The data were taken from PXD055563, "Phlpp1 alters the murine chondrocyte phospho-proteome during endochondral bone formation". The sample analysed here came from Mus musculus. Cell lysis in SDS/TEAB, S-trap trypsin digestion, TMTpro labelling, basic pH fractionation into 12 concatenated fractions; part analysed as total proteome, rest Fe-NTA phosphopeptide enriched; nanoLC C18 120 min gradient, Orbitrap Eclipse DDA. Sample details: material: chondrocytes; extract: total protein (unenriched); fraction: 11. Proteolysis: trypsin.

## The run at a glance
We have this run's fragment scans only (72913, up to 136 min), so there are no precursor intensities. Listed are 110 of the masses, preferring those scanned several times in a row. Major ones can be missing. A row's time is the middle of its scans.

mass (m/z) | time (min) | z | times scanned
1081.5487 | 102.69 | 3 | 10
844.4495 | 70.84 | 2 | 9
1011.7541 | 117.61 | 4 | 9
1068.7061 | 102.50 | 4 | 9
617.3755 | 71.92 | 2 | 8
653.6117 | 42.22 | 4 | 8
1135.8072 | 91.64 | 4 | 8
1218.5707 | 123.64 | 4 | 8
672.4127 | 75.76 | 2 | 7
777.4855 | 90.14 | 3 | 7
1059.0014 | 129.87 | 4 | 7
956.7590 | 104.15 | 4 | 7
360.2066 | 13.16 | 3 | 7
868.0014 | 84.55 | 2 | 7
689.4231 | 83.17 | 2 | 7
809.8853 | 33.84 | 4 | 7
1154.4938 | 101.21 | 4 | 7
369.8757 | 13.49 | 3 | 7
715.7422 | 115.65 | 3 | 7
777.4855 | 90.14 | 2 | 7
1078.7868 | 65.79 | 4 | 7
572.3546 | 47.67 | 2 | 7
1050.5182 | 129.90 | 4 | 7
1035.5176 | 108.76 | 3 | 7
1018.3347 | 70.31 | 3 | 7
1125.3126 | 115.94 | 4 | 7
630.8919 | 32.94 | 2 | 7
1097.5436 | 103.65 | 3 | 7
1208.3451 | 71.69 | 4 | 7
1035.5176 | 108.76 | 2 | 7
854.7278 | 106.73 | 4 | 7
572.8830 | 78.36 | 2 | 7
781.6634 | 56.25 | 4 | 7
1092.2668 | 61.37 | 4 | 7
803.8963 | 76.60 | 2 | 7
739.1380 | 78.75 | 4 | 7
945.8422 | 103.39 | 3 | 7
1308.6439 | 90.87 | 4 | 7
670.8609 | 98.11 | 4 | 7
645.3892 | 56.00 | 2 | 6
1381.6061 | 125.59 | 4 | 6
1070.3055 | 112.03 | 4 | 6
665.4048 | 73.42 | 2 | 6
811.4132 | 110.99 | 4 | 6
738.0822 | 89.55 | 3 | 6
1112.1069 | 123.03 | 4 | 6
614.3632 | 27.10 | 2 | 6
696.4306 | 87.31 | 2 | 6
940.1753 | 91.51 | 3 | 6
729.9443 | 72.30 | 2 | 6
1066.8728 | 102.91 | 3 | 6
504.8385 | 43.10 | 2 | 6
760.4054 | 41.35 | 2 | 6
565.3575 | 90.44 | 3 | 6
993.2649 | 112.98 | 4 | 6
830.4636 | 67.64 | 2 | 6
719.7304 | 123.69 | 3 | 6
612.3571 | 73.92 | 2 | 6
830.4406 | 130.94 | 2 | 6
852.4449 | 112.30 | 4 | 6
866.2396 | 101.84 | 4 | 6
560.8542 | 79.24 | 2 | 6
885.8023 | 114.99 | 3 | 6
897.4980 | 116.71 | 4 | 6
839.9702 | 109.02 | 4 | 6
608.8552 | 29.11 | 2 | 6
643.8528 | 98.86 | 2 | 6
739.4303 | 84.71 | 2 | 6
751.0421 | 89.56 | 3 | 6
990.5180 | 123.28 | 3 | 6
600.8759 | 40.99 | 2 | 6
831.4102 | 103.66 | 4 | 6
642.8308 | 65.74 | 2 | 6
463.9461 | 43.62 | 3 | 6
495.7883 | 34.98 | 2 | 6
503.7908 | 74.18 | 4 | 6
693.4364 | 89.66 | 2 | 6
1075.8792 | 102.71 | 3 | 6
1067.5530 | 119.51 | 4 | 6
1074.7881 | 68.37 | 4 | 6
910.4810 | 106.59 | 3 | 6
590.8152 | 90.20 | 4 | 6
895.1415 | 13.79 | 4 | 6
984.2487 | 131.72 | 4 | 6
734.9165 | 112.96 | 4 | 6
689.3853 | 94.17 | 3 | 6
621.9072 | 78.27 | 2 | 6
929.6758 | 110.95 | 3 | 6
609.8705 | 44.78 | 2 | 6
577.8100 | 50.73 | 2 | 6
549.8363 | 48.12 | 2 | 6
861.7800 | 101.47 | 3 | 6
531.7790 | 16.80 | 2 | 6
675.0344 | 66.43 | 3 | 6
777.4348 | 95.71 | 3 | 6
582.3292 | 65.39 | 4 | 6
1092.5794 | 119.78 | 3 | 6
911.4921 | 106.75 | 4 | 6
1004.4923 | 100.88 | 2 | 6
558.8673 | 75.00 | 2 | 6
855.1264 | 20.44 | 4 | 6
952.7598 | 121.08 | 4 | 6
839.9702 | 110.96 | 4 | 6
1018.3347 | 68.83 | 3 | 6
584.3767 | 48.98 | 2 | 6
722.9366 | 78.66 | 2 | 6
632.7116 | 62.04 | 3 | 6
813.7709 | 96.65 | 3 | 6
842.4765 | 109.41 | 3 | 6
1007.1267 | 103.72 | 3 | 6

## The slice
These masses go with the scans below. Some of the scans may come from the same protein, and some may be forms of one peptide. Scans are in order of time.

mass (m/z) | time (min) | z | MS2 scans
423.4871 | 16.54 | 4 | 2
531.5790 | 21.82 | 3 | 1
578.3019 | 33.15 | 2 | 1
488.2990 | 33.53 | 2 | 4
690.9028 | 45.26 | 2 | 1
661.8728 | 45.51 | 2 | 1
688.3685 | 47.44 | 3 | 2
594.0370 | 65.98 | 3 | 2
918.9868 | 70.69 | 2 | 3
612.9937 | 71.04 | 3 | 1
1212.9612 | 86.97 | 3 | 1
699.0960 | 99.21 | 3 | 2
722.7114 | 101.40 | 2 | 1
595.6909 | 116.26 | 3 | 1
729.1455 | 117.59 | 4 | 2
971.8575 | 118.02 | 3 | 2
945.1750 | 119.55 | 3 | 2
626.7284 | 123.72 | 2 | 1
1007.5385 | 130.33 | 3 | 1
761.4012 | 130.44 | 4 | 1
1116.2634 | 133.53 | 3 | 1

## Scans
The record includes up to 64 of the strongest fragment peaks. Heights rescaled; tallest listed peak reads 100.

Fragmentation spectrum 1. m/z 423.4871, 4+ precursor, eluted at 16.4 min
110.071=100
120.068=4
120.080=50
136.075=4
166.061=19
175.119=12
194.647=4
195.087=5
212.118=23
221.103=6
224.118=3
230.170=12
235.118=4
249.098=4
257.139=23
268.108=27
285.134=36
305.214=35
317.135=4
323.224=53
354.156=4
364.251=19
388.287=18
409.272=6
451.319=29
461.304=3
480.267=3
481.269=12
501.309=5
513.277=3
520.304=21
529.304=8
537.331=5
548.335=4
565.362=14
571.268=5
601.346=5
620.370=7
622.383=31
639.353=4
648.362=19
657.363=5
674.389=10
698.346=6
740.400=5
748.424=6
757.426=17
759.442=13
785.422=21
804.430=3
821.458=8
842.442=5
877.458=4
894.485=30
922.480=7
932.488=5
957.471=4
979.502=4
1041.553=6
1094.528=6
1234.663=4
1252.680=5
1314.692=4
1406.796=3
Best match: [TMTpro]-FHSQQHGNK[TMTpro]
ID confidence: 0.99
Source protein: Transmembrane protein 120A (Tmem120a, Q8C1E7)
Labelled peaks: 110.071 immonium H; 120.080 immonium F; 305.214 cleaved tag; 622.383 y3; 451.319 y1; 565.362 y2; 759.442 y4; 932.488 b5; 548.335 y2-NH3; 804.430 b4

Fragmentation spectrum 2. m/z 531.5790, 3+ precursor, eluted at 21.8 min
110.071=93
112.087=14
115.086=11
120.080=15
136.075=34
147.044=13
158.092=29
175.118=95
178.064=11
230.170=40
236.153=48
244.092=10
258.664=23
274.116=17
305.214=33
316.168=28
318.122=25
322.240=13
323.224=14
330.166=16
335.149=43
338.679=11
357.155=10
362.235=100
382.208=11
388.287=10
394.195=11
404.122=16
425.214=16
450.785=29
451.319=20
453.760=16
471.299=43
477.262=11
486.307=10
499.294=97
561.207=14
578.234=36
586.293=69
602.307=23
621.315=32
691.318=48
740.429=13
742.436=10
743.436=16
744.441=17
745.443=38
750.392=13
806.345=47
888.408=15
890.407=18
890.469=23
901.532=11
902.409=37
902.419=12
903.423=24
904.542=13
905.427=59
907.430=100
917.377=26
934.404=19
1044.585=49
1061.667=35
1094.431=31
Best match: [TMTpro]-GHC[Carbamidomethyl]QDINEC[Carbamidomethyl]R
ID confidence: 0.99
Source protein: Latent-transforming growth factor beta-binding protein 2 (Ltbp2, O08999)
Labelled peaks: 362.235 b1; 499.294 b2; 175.118 y1; 110.071 immonium H; 691.318 y5; 806.345 y6; 335.149 y2; 471.299 a2; 902.409 b5; 578.234 y4; 305.214 cleaved tag; 1094.431 y8; 158.092 y1-NH3; 917.377 y7-NH3; 318.122 y2-NH3; 934.404 y7; 404.122 internal C[Carbamidomethyl]QD; 330.166 b3^2; 561.207 y4-NH3; 112.087 immonium R-NH3; 394.195 b4^2; 244.092 internal QD

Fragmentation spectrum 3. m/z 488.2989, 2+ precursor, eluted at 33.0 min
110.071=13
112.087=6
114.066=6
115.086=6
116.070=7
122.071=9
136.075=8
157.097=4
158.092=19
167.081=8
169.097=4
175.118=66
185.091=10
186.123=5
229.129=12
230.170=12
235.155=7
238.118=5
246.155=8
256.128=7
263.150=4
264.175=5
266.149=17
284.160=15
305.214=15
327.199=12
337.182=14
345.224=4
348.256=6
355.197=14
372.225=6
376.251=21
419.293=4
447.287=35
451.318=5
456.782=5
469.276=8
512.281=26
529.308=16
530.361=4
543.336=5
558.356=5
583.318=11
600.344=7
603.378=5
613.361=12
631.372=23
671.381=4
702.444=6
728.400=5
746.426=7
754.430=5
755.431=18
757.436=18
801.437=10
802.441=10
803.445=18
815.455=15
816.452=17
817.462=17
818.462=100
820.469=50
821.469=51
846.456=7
Best match: [TMTpro]-AAPSVAR
ID confidence: 0.95
Source protein: Latent-transforming growth factor beta-binding protein 2 (Ltbp2, O08999) (or a close relative)
Labelled peaks: 175.118 y1; 447.287 b2; 512.281 y5-NH3; 631.372 b4; 376.251 b1; 158.092 y1-NH3; 266.149 internal PSV-H2O; 529.308 y5; 284.160 internal PSV; 305.214 cleaved tag; 355.197 internal APSV; 229.129 y2-NH3; 613.361 b4-H2O; 583.318 y6-NH3; 246.155 y2; 600.344 y6; 256.128 internal APS; 112.087 immonium R-NH3; 348.256 a1; 238.118 internal APS-H2O; 603.378 a4; 419.293 a2; 345.224 y3

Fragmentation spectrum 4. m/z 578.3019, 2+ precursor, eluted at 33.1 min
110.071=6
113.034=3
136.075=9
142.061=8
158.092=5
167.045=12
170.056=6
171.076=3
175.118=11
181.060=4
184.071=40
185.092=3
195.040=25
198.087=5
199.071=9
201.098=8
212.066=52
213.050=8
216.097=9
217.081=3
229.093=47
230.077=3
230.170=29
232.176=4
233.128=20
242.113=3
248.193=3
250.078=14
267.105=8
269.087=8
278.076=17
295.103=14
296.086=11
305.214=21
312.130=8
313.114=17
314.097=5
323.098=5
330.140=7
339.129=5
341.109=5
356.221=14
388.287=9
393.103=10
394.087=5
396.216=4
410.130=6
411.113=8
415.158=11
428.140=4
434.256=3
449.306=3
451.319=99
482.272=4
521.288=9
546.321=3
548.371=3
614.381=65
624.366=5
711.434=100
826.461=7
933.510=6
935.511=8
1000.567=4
Best match: NNTDPYK[TMTpro]
ID confidence: 0.99
Source protein: Nuclear pore complex protein Nup93 (Nup93, Q8BJ71)
Labelled peaks: 711.434 y3; 451.319 y1; 614.381 y2; 212.066 b2-NH3; 229.093 b2; 305.214 cleaved tag; 313.114 b3-NH3; 216.097 internal NT; 136.075 immonium Y; 199.071 internal TD-H2O; 312.130 b3-H2O; 201.098 a2; 826.461 y4; 330.140 b3; 198.087 internal NT-H2O; 428.140 b4-NH3; 217.081 internal TD

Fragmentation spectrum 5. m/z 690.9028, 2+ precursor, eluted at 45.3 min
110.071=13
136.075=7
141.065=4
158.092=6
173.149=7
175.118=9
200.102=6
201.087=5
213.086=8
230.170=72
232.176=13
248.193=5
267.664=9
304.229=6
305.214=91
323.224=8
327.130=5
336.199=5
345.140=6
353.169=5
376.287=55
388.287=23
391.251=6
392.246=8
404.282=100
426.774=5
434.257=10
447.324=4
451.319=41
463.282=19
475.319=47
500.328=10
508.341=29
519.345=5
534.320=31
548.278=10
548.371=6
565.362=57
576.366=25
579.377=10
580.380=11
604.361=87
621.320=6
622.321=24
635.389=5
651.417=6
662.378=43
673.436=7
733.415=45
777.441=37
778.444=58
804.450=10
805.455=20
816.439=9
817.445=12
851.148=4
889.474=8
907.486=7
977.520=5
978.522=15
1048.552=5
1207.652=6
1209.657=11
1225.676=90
Best match: [TMTpro]-VAEPDNK[TMTpro]
ID confidence: 0.85
Source protein: Dolichyl-diphosphooligosaccharide--protein glycosyltransferase subunit 2 (Rpn2, Q9DBG6) (or a close relative)
Labelled peaks: 404.282 b1; 305.214 cleaved tag; 604.361 b3; 565.362 y2; 376.287 a1; 475.319 b2; 662.378 y3-H2O; 451.319 y1; 777.441 y4; 576.366 a3; 816.439 b5; 977.520 y6; 327.130 internal PDN; 447.324 a2

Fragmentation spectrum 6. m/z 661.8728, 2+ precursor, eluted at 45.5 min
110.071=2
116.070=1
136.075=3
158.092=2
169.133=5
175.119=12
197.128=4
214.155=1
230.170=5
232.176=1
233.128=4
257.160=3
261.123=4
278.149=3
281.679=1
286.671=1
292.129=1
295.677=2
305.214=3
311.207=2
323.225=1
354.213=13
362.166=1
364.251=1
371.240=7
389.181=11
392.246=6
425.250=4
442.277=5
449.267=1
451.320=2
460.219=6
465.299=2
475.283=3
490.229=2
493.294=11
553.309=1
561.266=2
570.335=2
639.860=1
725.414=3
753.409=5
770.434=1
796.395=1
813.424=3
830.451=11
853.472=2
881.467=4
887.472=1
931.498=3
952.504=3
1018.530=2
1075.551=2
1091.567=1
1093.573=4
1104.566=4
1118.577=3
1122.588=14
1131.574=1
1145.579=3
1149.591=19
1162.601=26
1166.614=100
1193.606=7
Best match: [TMTpro]-STPYQAPVR
ID confidence: 0.99
Source protein: Nuclear pore complex protein Nup153 (Nup153, E9Q3G8)
Labelled peaks: 354.213 y3-NH3; 175.119 y1; 389.181 internal PYQ; 830.451 y7; 493.294 b2; 371.240 y3; 460.219 internal PYQA; 392.246 b1; 753.409 b4; 442.277 y4; 881.467 b5; 425.250 y4-NH3; 813.424 y7-NH3; 305.214 cleaved tag; 136.075 immonium Y; 952.504 b6; 475.283 b2-H2O; 931.498 y8; 257.160 y2-NH3; 725.414 a4; 570.335 y5; 158.092 y1-NH3; 465.299 a2; 490.229 internal TPYQ; 853.472 a5; 364.251 a1; 553.309 y5-NH3

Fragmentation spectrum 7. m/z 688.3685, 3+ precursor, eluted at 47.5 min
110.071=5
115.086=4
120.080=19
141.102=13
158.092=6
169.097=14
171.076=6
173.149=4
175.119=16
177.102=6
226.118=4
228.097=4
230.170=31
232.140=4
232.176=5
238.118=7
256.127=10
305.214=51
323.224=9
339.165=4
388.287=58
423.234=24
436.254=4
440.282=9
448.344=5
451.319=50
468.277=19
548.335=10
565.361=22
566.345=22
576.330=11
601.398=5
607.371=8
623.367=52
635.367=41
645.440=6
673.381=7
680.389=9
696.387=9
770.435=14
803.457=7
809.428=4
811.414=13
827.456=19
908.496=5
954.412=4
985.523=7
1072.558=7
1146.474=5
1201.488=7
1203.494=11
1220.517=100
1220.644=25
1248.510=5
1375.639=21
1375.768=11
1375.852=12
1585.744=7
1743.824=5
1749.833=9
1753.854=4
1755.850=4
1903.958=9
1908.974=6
Best match: SDK[TMTpro]PASTSGTGFGDK[TMTpro]
ID confidence: 0.99
Source protein: Nuclear pore complex protein Nup153 (Nup153, E9Q3G8)
Labelled peaks: 623.367 y3; 305.214 cleaved tag; 451.319 y1; 635.367 b3; 566.345 y2; 120.080 immonium F; 827.456 y5; 770.435 y4; 548.335 y2-H2O; 256.127 internal PAS; 607.371 a3; 985.523 y7; 803.457 b5; 1072.558 y8; 238.118 internal PAS-H2O; 601.398 internal K[TMTpro]PA

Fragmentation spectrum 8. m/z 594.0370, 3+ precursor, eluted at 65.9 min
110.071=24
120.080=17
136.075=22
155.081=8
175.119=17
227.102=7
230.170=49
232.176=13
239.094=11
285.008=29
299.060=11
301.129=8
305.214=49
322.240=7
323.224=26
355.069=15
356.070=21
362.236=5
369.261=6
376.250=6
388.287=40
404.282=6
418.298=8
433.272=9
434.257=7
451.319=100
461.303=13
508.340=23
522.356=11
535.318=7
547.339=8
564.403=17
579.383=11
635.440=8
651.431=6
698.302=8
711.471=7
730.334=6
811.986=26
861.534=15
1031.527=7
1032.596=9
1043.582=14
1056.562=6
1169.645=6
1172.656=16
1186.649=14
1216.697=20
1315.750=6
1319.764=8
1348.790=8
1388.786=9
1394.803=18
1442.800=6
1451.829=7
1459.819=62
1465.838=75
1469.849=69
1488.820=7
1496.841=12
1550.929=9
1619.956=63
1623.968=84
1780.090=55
Best match: [TMTpro]-K[TMTpro]AC[Carbamidomethyl]TFIK[TMTpro]
ID confidence: 0.90
Source protein: Dolichyl-diphosphooligosaccharide--protein glycosyltransferase subunit 2 (Rpn2, Q9DBG6)
Labelled peaks: 451.319 y1; 1780.090 precursor; 305.214 cleaved tag; 1216.697 b5; 564.403 y2; 120.080 immonium F; 1043.582 y6; 535.318 b4^2; 711.471 y3; 369.261 b1^2

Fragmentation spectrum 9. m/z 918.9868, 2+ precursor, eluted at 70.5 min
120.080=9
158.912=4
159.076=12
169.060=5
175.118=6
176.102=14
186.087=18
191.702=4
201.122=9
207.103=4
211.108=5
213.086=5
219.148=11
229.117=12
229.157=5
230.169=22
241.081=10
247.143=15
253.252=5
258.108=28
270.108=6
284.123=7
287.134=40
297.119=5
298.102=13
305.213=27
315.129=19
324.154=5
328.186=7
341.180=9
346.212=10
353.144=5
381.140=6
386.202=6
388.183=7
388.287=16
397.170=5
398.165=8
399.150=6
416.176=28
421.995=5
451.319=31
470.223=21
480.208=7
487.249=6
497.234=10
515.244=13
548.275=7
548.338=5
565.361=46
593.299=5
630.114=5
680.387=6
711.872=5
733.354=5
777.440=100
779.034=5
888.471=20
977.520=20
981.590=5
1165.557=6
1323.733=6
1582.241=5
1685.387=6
Against scan 5, this peptide measures about 456.17 Da heavier. The peaks in common include scan 5's y1, y2, y4 and y6.
Best match: TGQEVVFVAEPDNK[TMTpro]
ID confidence: 0.99
Source protein: Dolichyl-diphosphooligosaccharide--protein glycosyltransferase subunit 2 (Rpn2, Q9DBG6)
Labelled peaks: 777.440 y4; 565.361 y2; 287.134 b3; 451.319 y1; 416.176 b4; 258.108 internal QE; 305.213 cleaved tag; 977.520 y6; 888.471 y5-H2O; 315.129 internal GQE; 186.087 internal GQ; 247.143 internal VF; 515.244 b5; 229.117 internal EV; 159.076 b2; 219.148 internal VF-CO; 497.234 b5-H2O; 346.212 internal VVF; 120.080 immonium F; 201.122 internal EV-CO; 398.165 b4-H2O; 328.186 internal EVV; 388.183 a4; 680.387 y3; 399.150 b4-NH3; 270.108 b3-NH3; 487.249 a5; 297.119 internal GQE-H2O; 213.086 internal PD; 211.108 internal EV-H2O; 548.338 y2-NH3

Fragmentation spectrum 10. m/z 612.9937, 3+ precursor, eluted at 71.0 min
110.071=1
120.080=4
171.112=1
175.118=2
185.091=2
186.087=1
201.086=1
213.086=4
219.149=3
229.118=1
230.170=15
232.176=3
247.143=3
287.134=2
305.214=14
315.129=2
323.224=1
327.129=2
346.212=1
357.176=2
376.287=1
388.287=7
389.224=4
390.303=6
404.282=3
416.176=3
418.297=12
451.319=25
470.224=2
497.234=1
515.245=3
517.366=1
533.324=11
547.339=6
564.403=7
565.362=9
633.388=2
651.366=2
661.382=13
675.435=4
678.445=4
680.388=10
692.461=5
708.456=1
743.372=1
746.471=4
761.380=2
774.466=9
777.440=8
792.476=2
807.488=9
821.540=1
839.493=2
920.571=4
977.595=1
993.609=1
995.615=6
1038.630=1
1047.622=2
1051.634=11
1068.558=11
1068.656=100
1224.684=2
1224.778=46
The same neutral mass as scan 9, in a different charge state. Recurring here: that scan's b3, b4, b5, y1, y2, y3 and y4.
Best match: TGQEVVFVAEPDNK[TMTpro]
ID confidence: 0.99
Source protein: Dolichyl-diphosphooligosaccharide--protein glycosyltransferase subunit 2 (Rpn2, Q9DBG6)
Labelled peaks: 451.319 y1; 305.214 cleaved tag; 680.388 y3; 565.362 y2; 777.440 y4; 120.080 immonium F; 389.224 y4^2; 416.176 b4; 515.245 b5; 761.380 b7; 287.134 b3; 497.234 b5-H2O; 743.372 b7-H2O

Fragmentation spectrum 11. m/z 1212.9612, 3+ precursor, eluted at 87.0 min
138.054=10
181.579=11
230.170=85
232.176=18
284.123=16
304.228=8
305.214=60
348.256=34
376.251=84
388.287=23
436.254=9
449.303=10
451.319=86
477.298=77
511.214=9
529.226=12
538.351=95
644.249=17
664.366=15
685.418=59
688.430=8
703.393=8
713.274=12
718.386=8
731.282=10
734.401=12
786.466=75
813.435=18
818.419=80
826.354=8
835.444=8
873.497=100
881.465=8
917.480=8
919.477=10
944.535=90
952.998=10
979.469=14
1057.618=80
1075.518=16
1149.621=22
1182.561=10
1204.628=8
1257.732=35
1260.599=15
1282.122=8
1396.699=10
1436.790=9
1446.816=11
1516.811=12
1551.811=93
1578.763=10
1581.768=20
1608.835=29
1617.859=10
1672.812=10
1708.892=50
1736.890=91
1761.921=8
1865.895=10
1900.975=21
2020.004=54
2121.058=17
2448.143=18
Best match: [TMTpro]-ATPEDK[TMTpro]GEDGQPADTGSDSILASTFSK[TMTpro]
ID confidence: 0.99
Source protein: tRNA (guanine-N(7)-)-methyltransferase non-catalytic subunit WDR4 (Wdr4, Q9EP82)
Labelled peaks: 873.497 y5; 538.351 y2; 1551.811 b9; 1736.890 b11; 944.535 y6; 451.319 y1; 376.251 b1; 818.419 b5; 1057.618 y7; 477.298 b2; 786.466 y4; 305.214 cleaved tag; 685.418 y3; 2020.004 b14; 1708.892 a11; 1257.732 y9; 348.256 a1; 1608.835 b10; 1900.975 y16; 2121.058 b15; 284.123 internal PAD; 734.401 internal EDK[TMTpro]G; 529.226 internal PADTGS; 1516.811 y12; 952.998 b13^2; 1617.859 y13; 449.303 a2; 1436.790 b8; 703.393 b4; 917.480 b12^2; 1282.122 b20-NH3^2

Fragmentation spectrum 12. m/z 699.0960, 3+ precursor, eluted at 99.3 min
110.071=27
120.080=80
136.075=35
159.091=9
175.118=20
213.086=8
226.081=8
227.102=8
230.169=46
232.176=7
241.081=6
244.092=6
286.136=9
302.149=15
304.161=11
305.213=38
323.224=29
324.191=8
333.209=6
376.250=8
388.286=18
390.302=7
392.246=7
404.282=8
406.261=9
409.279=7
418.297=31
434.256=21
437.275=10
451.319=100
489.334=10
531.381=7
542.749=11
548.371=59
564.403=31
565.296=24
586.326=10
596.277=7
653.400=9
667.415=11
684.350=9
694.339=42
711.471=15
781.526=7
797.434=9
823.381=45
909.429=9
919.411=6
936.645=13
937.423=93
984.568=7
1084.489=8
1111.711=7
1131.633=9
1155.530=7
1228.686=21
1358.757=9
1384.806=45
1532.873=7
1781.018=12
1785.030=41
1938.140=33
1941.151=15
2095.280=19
Best match: [TMTpro]-K[TMTpro]GGIFSADFLK[TMTpro]
ID confidence: 0.99
Source protein: BCL2/adenovirus E1B 19 kDa protein-interacting protein 3 (Bnip3, O55003)
Labelled peaks: 451.319 y1; 120.080 immonium F; 1384.806 b8; 305.213 cleaved tag; 564.403 y2; 2095.280 precursor; 711.471 y3; 1358.757 y10; 1131.633 y7; 1111.711 b5; 984.568 y6

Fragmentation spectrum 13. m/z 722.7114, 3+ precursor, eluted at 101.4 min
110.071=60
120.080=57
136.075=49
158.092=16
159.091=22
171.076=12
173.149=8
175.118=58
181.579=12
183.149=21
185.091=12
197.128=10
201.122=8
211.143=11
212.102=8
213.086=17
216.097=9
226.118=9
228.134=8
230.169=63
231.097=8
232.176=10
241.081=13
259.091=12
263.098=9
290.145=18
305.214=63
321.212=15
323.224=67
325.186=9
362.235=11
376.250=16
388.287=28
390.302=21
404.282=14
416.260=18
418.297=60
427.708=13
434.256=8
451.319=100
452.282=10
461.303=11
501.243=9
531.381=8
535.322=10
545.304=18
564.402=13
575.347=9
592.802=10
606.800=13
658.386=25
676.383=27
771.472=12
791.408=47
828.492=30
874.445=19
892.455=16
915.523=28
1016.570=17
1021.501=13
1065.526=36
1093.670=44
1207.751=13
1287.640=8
Best match: [TMTpro]-LEEDTEETSGLLEQLR
ID confidence: 0.99
Source protein: Golgin subfamily A member 3 (Golga3, P55937)
Labelled peaks: 305.214 cleaved tag; 418.297 b1; 175.118 y1; 791.408 b4; 828.492 y7; 915.523 y8; 676.383 b3; 658.386 y5; 390.302 a1; 874.445 b5-H2O; 545.304 y4; 416.260 y3; 1016.570 y9; 892.455 b5; 158.092 y1-NH3; 1021.501 b6; 771.472 y6

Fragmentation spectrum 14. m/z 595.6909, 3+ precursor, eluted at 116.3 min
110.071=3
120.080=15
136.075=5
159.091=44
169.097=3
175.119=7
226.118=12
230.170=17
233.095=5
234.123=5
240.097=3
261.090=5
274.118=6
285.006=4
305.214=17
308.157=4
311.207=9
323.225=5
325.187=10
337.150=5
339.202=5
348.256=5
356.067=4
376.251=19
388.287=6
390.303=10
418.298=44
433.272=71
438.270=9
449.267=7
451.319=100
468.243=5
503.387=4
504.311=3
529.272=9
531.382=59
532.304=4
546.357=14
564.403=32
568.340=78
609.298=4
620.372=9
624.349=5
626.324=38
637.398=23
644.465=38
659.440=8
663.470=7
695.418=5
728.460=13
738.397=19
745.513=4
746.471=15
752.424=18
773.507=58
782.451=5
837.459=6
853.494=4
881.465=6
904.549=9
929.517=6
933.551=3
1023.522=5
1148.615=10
Best match: NPILWNVADVVIK[TMTpro]
ID confidence: 0.99
Source protein: Dolichyl-diphosphooligosaccharide--protein glycosyltransferase subunit 2 (Rpn2, Q9DBG6)
Labelled peaks: 451.319 y1; 159.091 immonium W; 564.403 y2; 738.397 b6; 305.214 cleaved tag; 325.187 b3; 438.270 b4; 663.470 y3; 837.459 b7; 624.349 b5; 1023.522 b9; 308.157 b3-NH3; 745.513 y4-NH3

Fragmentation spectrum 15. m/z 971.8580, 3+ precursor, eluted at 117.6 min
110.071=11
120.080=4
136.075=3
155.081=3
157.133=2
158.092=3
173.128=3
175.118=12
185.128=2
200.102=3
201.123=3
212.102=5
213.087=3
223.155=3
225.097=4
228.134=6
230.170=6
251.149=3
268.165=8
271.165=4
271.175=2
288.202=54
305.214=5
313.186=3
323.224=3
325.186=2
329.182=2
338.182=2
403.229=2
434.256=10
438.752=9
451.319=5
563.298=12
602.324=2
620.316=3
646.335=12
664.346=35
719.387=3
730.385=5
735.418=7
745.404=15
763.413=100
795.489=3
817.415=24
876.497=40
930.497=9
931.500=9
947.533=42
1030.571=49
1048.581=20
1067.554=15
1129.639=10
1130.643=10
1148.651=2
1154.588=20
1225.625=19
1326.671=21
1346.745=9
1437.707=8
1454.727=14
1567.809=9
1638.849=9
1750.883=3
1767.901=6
Best match: [TMTpro]-EETVLATVQALQTASHLSQQADLR
ID confidence: 0.99
Source protein: Dolichyl-diphosphooligosaccharide--protein glycosyltransferase subunit 2 (Rpn2, Q9DBG6)
Labelled peaks: 763.413 b4; 288.202 y2; 1030.571 b7-H2O; 947.533 b6; 876.497 b5; 664.346 b3; 817.415 y7; 1326.671 y12; 1048.581 b7; 1154.588 y10; 1225.625 y11; 1067.554 y9; 745.404 b4-H2O; 1454.727 y13; 175.118 y1; 563.298 b2; 646.335 b3-H2O; 110.071 immonium H; 1130.643 b8-H2O iso1; 434.256 b1; 1129.639 b8-H2O; 1346.745 b10; 1567.809 y14; 1638.849 y15; 931.500 y8 iso1; 930.497 y8; 1437.707 y13-NH3; 735.418 a4; 228.134 internal VQ; 730.385 y6; 305.214 cleaved tag; 225.097 internal SH; 173.128 internal TV-CO; 223.155 internal HL-CO; 313.186 internal QAL; 200.102 internal QA; 158.092 y1-NH3; 201.123 internal TV; 251.149 internal HL; 271.175 y2-NH3; 403.229 y3; 157.133 internal LA-CO; 338.182 internal SHL; 602.324 y5; 329.182 internal TVQ; 185.128 internal LA

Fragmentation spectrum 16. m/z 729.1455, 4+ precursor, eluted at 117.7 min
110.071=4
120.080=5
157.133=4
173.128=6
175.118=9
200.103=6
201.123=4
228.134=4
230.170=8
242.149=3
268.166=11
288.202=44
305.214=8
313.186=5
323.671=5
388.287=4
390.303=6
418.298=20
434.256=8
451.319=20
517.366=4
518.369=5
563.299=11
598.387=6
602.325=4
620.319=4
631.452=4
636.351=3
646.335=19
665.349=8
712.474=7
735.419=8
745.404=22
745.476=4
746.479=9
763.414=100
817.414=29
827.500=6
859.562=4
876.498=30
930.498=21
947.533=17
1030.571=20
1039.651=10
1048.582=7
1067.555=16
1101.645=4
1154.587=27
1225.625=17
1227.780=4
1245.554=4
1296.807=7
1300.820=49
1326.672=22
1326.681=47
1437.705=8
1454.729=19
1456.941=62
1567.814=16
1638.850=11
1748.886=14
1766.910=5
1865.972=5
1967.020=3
The same neutral mass as scan 15, at another charge and at about the same time. Recurring here: that scan's y8, y9, y10, y11, y12, y13, y14 and y15.
Best match: [TMTpro]-EETVLATVQALQTASHLSQQADLR
ID confidence: 0.99
Source protein: Dolichyl-diphosphooligosaccharide--protein glycosyltransferase subunit 2 (Rpn2, Q9DBG6)
Labelled peaks: 763.414 b4; 288.202 y2; 876.498 b5; 817.414 y7; 1154.587 y10; 1326.672 y12; 745.404 b4-H2O; 930.498 y8; 1030.571 b7-H2O; 646.335 b3-H2O; 1454.729 y13; 1225.625 y11; 947.533 b6; 1067.555 y9; 1567.814 y14; 1748.886 y16-H2O; 563.299 b2; 1638.850 y15; 175.118 y1; 305.214 cleaved tag; 1437.705 y13-NH3; 735.419 a4; 434.256 b1; 1048.582 b7; 173.128 internal TV-CO; 200.103 internal QA; 1865.972 y17; 1766.910 y16; 313.186 internal QAL; 110.071 immonium H; 602.325 y5; 228.134 internal VQ; 201.123 internal TV; 636.351 a3; 242.149 internal LQ; 1967.020 y18

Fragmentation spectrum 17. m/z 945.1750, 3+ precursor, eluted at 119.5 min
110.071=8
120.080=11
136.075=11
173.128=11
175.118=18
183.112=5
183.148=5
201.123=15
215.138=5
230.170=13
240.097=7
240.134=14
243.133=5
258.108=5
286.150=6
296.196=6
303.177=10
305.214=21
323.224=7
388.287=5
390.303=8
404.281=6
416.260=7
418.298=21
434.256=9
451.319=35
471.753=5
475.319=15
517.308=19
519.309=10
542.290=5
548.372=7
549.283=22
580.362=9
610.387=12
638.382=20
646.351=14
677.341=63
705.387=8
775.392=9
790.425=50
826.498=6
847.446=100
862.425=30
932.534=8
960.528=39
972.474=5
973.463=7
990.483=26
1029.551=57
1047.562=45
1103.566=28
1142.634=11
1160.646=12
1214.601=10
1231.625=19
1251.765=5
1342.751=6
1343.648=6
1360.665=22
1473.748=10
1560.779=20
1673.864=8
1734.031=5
Best match: [TMTpro]-EDQLGLSLLSLEQLQSEETLQR
ID confidence: 0.99
Source protein: General transcription and DNA repair factor IIH helicase subunit XPD (Ercc2, O08811)
Labelled peaks: 847.446 b5; 677.341 b3; 1029.551 b7-H2O; 790.425 b4; 1047.562 b7; 960.528 b6; 862.425 y7; 1103.566 y9; 990.483 y8; 549.283 b2; 1360.665 y11; 305.214 cleaved tag; 1560.779 y13; 1231.625 y10; 517.308 y4; 175.118 y1; 201.123 internal LS; 646.351 y5; 1160.646 b8; 173.128 internal LS-CO; 1142.634 b8-H2O; 303.177 y2; 1473.748 y12; 1214.601 y10-NH3; 434.256 b1; 775.392 y6; 932.534 a6; 1673.864 y14; 973.463 y8-NH3; 416.260 y3; 240.097 internal EQ-H2O; 1342.751 b10-H2O; 286.150 y2-NH3; 1343.648 y11-NH3; 258.108 internal EQ; 972.474 y8-H2O; 183.112 internal LS-H2O; 243.133 internal LE; 215.138 internal TL

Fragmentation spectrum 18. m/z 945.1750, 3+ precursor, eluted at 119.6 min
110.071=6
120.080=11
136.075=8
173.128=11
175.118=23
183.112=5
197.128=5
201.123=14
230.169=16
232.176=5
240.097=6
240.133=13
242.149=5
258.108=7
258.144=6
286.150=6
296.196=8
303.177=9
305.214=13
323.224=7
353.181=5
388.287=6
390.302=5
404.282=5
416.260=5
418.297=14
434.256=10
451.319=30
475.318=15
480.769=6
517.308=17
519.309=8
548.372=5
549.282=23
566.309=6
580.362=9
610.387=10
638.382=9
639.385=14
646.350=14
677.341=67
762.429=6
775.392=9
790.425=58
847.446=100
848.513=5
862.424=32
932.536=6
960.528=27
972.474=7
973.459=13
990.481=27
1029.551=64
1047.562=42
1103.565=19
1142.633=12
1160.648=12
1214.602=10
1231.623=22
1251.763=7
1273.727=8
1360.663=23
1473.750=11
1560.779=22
Same precursor as scan 17 and at about the same time. Shared peaks include that scan's y6, y7, y8, y9, y10, y11, y12 and y13.
Best match: [TMTpro]-EDQLGLSLLSLEQLQSEETLQR
ID confidence: 0.99
Source protein: General transcription and DNA repair factor IIH helicase subunit XPD (Ercc2, O08811)
Labelled peaks: 847.446 b5; 677.341 b3; 1029.551 b7-H2O; 790.425 b4; 1047.562 b7; 862.424 y7; 960.528 b6; 990.481 y8; 175.118 y1; 549.282 b2; 1360.663 y11; 1560.779 y13; 1231.623 y10; 1103.565 y9; 517.308 y4; 646.350 y5; 201.123 internal LS; 305.214 cleaved tag; 240.133 internal GLS-H2O; 973.459 y8-NH3; 1160.648 b8; 1142.633 b8-H2O; 1473.750 y12; 173.128 internal LS-CO; 434.256 b1; 1214.602 y10-NH3; 303.177 y2; 775.392 y6; 1273.727 b9; 258.108 internal EQ; 972.474 y8-H2O; 286.150 y2-NH3; 240.097 internal EQ-H2O; 932.536 a6; 762.429 a4; 258.144 internal GLS; 242.149 internal QL; 416.260 y3; 183.112 internal LS-H2O

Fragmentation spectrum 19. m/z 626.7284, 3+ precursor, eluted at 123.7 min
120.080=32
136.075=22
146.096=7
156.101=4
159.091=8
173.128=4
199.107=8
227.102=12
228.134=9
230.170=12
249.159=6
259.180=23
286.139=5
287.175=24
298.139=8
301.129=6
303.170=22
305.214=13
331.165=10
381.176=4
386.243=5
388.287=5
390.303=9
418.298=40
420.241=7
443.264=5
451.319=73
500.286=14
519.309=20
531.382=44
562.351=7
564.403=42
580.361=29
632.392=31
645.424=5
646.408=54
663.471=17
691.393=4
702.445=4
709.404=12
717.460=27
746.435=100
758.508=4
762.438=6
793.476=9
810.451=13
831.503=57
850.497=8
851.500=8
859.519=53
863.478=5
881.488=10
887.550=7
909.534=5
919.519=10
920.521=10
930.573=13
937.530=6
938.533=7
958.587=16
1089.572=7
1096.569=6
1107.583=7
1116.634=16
Compared with scan 14, this peptide measures about 93.11 Da heavier. Shared peaks include that scan's y1, y2 and y3. Shifted by that mass: that scan's b3 to 418.298 (b1 here), b4 to 531.382 (b2 here), b5 to 717.460 (b3 here), b6 to 831.503 (b4 here), b7 to 930.573 (b5 here).
Best match: [TMTpro]-ILWNVADVVIK[TMTpro]
ID confidence: 0.99
Source protein: Dolichyl-diphosphooligosaccharide--protein glycosyltransferase subunit 2 (Rpn2, Q9DBG6)
Labelled peaks: 451.319 y1; 831.503 b4; 531.382 b2; 564.403 y2; 418.298 b1; 717.460 b3; 663.471 y3; 1116.634 b7; 305.214 cleaved tag; 930.573 b5; 390.303 a1; 159.091 immonium W; 286.139 internal VAD

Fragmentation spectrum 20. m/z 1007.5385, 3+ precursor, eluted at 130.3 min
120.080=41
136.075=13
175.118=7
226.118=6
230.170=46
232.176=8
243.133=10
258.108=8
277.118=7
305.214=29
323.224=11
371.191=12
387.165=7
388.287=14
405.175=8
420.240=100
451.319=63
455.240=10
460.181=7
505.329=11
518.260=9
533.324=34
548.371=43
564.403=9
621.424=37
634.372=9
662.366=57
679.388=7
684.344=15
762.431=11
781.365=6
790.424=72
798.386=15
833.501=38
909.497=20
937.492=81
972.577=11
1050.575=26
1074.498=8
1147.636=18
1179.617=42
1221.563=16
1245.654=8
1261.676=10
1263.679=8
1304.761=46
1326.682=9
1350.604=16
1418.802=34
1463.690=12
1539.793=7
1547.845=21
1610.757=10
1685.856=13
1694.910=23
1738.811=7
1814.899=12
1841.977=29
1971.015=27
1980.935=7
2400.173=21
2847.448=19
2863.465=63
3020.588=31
Best match: [TMTpro]-DIEQFIEFFENPAFRPDGLK[TMTpro]
ID confidence: 0.99
Source protein: Isoform 2 of Elongator complex protein 3 (Elp3, Q9CZX0-2) (or a close relative)
Labelled peaks: 420.240 b1; 937.492 b5; 790.424 b4; 451.319 y1; 662.366 b3; 1304.761 y9; 1179.617 b7; 120.080 immonium F; 833.501 y5; 621.424 y3; 533.324 b2; 1418.802 y10; 3020.588 precursor; 305.214 cleaved tag; 1841.977 y13; 1971.015 y14; 1050.575 b6; 1694.910 y12; 1547.845 y11; 2400.173 b17; 909.497 a5; 684.344 internal PAFRPD; 371.191 internal IEQ; 972.577 y6-NH3; 762.431 a4; 505.329 a2; 243.133 internal IE; 518.260 internal IEQF; 1326.682 b8; 564.403 y2; 634.372 a3; 405.175 internal EQF; 258.108 internal EQ; 387.165 internal EQF-H2O; 277.118 internal EF

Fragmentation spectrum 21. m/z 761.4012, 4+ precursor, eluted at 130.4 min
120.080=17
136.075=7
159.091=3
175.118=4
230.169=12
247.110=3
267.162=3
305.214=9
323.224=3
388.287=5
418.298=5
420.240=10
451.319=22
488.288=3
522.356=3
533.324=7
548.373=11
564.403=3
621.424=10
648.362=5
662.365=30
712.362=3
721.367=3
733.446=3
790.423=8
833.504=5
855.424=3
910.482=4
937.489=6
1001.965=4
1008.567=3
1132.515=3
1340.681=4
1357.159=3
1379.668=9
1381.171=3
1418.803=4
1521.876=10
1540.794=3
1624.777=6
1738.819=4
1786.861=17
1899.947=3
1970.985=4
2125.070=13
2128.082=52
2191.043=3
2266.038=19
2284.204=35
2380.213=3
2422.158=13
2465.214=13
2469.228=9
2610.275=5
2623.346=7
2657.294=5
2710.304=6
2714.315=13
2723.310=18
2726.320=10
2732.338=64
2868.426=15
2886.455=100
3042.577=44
Relative to scan 20, the neutral mass is about 21.98 Da heavier. Recurring here: that scan's b3, b4, b5, y1, y2, y3, y5 and y10. Moved by the same mass: scan 20's b17 to 2422.158.
Best match: [TMTpro]-DIEQFIEFFENPAFRPDGLK[TMTpro] + a sodium ion in place of a proton (+21.982 Da) (site open)
ID confidence: 0.90
Source protein: Isoform 2 of Elongator complex protein 3 (Elp3, Q9CZX0-2) (or a close relative)
Labelled peaks: 3042.577 precursor; 662.365 b3; 451.319 y1; 120.080 immonium F; 2422.158 b17; 420.240 b1; 621.424 y3; 305.214 cleaved tag; 790.423 b4; 533.324 b2; 2623.346 y19; 1624.777 b10; 937.489 b5; 833.504 y5; 1418.803 y10; 1738.819 b11; 564.403 y2

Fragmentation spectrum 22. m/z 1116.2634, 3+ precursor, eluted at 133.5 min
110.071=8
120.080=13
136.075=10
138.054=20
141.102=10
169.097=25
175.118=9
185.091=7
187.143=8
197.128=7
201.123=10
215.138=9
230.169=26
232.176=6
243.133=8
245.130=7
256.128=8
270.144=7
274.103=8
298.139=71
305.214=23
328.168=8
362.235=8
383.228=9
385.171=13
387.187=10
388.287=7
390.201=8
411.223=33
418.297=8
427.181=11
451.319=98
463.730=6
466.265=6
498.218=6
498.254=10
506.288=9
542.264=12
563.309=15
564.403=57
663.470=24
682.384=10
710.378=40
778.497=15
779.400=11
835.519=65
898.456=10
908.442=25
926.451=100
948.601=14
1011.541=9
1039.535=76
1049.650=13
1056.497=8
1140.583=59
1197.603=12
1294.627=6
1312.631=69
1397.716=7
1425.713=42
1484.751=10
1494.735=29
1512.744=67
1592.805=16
Best match: [TMTpro]-GGSGFSEITGDLSPAELMMLTIGDVIK[TMTpro]
ID confidence: 0.99
Source protein: Isoform 2 of Elongator complex protein 3 (Elp3, Q9CZX0-2)
Labelled peaks: 926.451 b7; 451.319 y1; 1039.535 b8; 298.139 internal PAE; 1312.631 b11; 1512.744 b13; 835.519 y5; 1140.583 b9; 564.403 y2; 1425.713 b12; 710.378 b5; 411.223 internal PAEL; 1494.735 b13-H2O; 169.097 internal PA; 908.442 b7-H2O; 663.470 y3; 305.214 cleaved tag; 563.309 b4; 778.497 y4; 948.601 y6; 385.171 internal SPAE; 1049.650 y7; 120.080 immonium F; 542.264 internal PAELM; 1197.603 b10; 779.400 b6-H2O; 898.456 a7; 387.187 internal ITGD; 682.384 a5; 141.102 internal PA-CO; 201.123 internal LS; 1484.751 y26-NH3^2; 215.138 internal IT; 1011.541 a8; 506.288 b3; 243.133 internal EI; 362.235 b1; 187.143 internal IT-CO; 256.128 internal SPA; 274.103 internal TGD; 185.091 internal SP; 197.128 internal IT-H2O; 245.130 internal LM; 1397.716 a12; 1294.627 b11-H2O

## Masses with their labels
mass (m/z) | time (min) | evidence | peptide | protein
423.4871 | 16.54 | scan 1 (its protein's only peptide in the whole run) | [TMTpro]-FHSQQHGNK[TMTpro] | Tmem120a (rests on one peptide)
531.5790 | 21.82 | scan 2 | [TMTpro]-GHC[Carbamidomethyl]QDINEC[Carbamidomethyl]R | Ltbp2
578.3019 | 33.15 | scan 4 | NNTDPYK[TMTpro] | Nup93
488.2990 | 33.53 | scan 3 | [TMTpro]-AAPSVAR | Ltbp2 (or a close relative)
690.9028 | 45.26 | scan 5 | [TMTpro]-VAEPDNK[TMTpro] | Rpn2 (or a close relative)
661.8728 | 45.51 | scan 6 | [TMTpro]-STPYQAPVR | Nup153
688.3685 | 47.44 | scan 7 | SDK[TMTpro]PASTSGTGFGDK[TMTpro] | Nup153
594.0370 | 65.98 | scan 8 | [TMTpro]-K[TMTpro]AC[Carbamidomethyl]TFIK[TMTpro] | Rpn2
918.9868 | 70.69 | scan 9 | TGQEVVFVAEPDNK[TMTpro] | Rpn2
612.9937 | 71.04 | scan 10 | TGQEVVFVAEPDNK[TMTpro] | Rpn2
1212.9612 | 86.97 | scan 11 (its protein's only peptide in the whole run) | [TMTpro]-ATPEDK[TMTpro]GEDGQPADTGSDSILASTFSK[TMTpro] | Wdr4 (rests on one peptide)
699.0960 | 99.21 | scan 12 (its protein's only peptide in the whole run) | [TMTpro]-K[TMTpro]GGIFSADFLK[TMTpro] | Bnip3 (rests on one peptide)
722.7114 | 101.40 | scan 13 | [TMTpro]-LEEDTEETSGLLEQLR | Golga3
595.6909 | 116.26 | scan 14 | NPILWNVADVVIK[TMTpro] | Rpn2
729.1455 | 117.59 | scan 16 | [TMTpro]-EETVLATVQALQTASHLSQQADLR | Rpn2
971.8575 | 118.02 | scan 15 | [TMTpro]-EETVLATVQALQTASHLSQQADLR | Rpn2
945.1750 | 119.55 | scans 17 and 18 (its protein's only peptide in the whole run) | [TMTpro]-EDQLGLSLLSLEQLQSEETLQR | Ercc2 (rests on one peptide)
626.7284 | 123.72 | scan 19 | [TMTpro]-ILWNVADVVIK[TMTpro] | Rpn2
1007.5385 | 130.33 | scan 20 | [TMTpro]-DIEQFIEFFENPAFRPDGLK[TMTpro] | Elp3 (or a close relative)
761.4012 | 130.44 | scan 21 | [TMTpro]-DIEQFIEFFENPAFRPDGLK[TMTpro] with a sodium ion in place of a proton (+21.982 Da) (unlocalised) | Elp3 (or a close relative)
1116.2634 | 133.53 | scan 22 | [TMTpro]-GGSGFSEITGDLSPAELMMLTIGDVIK[TMTpro] | Elp3

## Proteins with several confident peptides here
- Scans 2 and 3: 2 peptides of Latent-transforming growth factor beta-binding protein 2 (Ltbp2, O08999). These scans cover residues 136-142 and 957-966 of its 1813 residues. 1 of the peptides could also come from a close relative.
- Scans 5, 8, 9, 10, 14, 15, 16 and 19: 6 peptides of Dolichyl-diphosphooligosaccharide--protein glycosyltransferase subunit 2 (Rpn2, Q9DBG6). These scans cover residues 70-76, 155-178, 443-456 and 492-504 of its 631 residues. 1 of the peptides could also come from a close relative.
- Scans 6 and 7: 2 peptides of Nuclear pore complex protein Nup153 (Nup153, E9Q3G8). These scans cover residues 281-289 and 699-713 of its 1462 residues.
- Scans 20, 21 and 22: 2 peptides of Isoform 2 of Elongator complex protein 3 (Elp3, Q9CZX0-2). These scans cover residues 17-43 and 316-335 of its 566 residues. 1 of the peptides could also come from a close relative.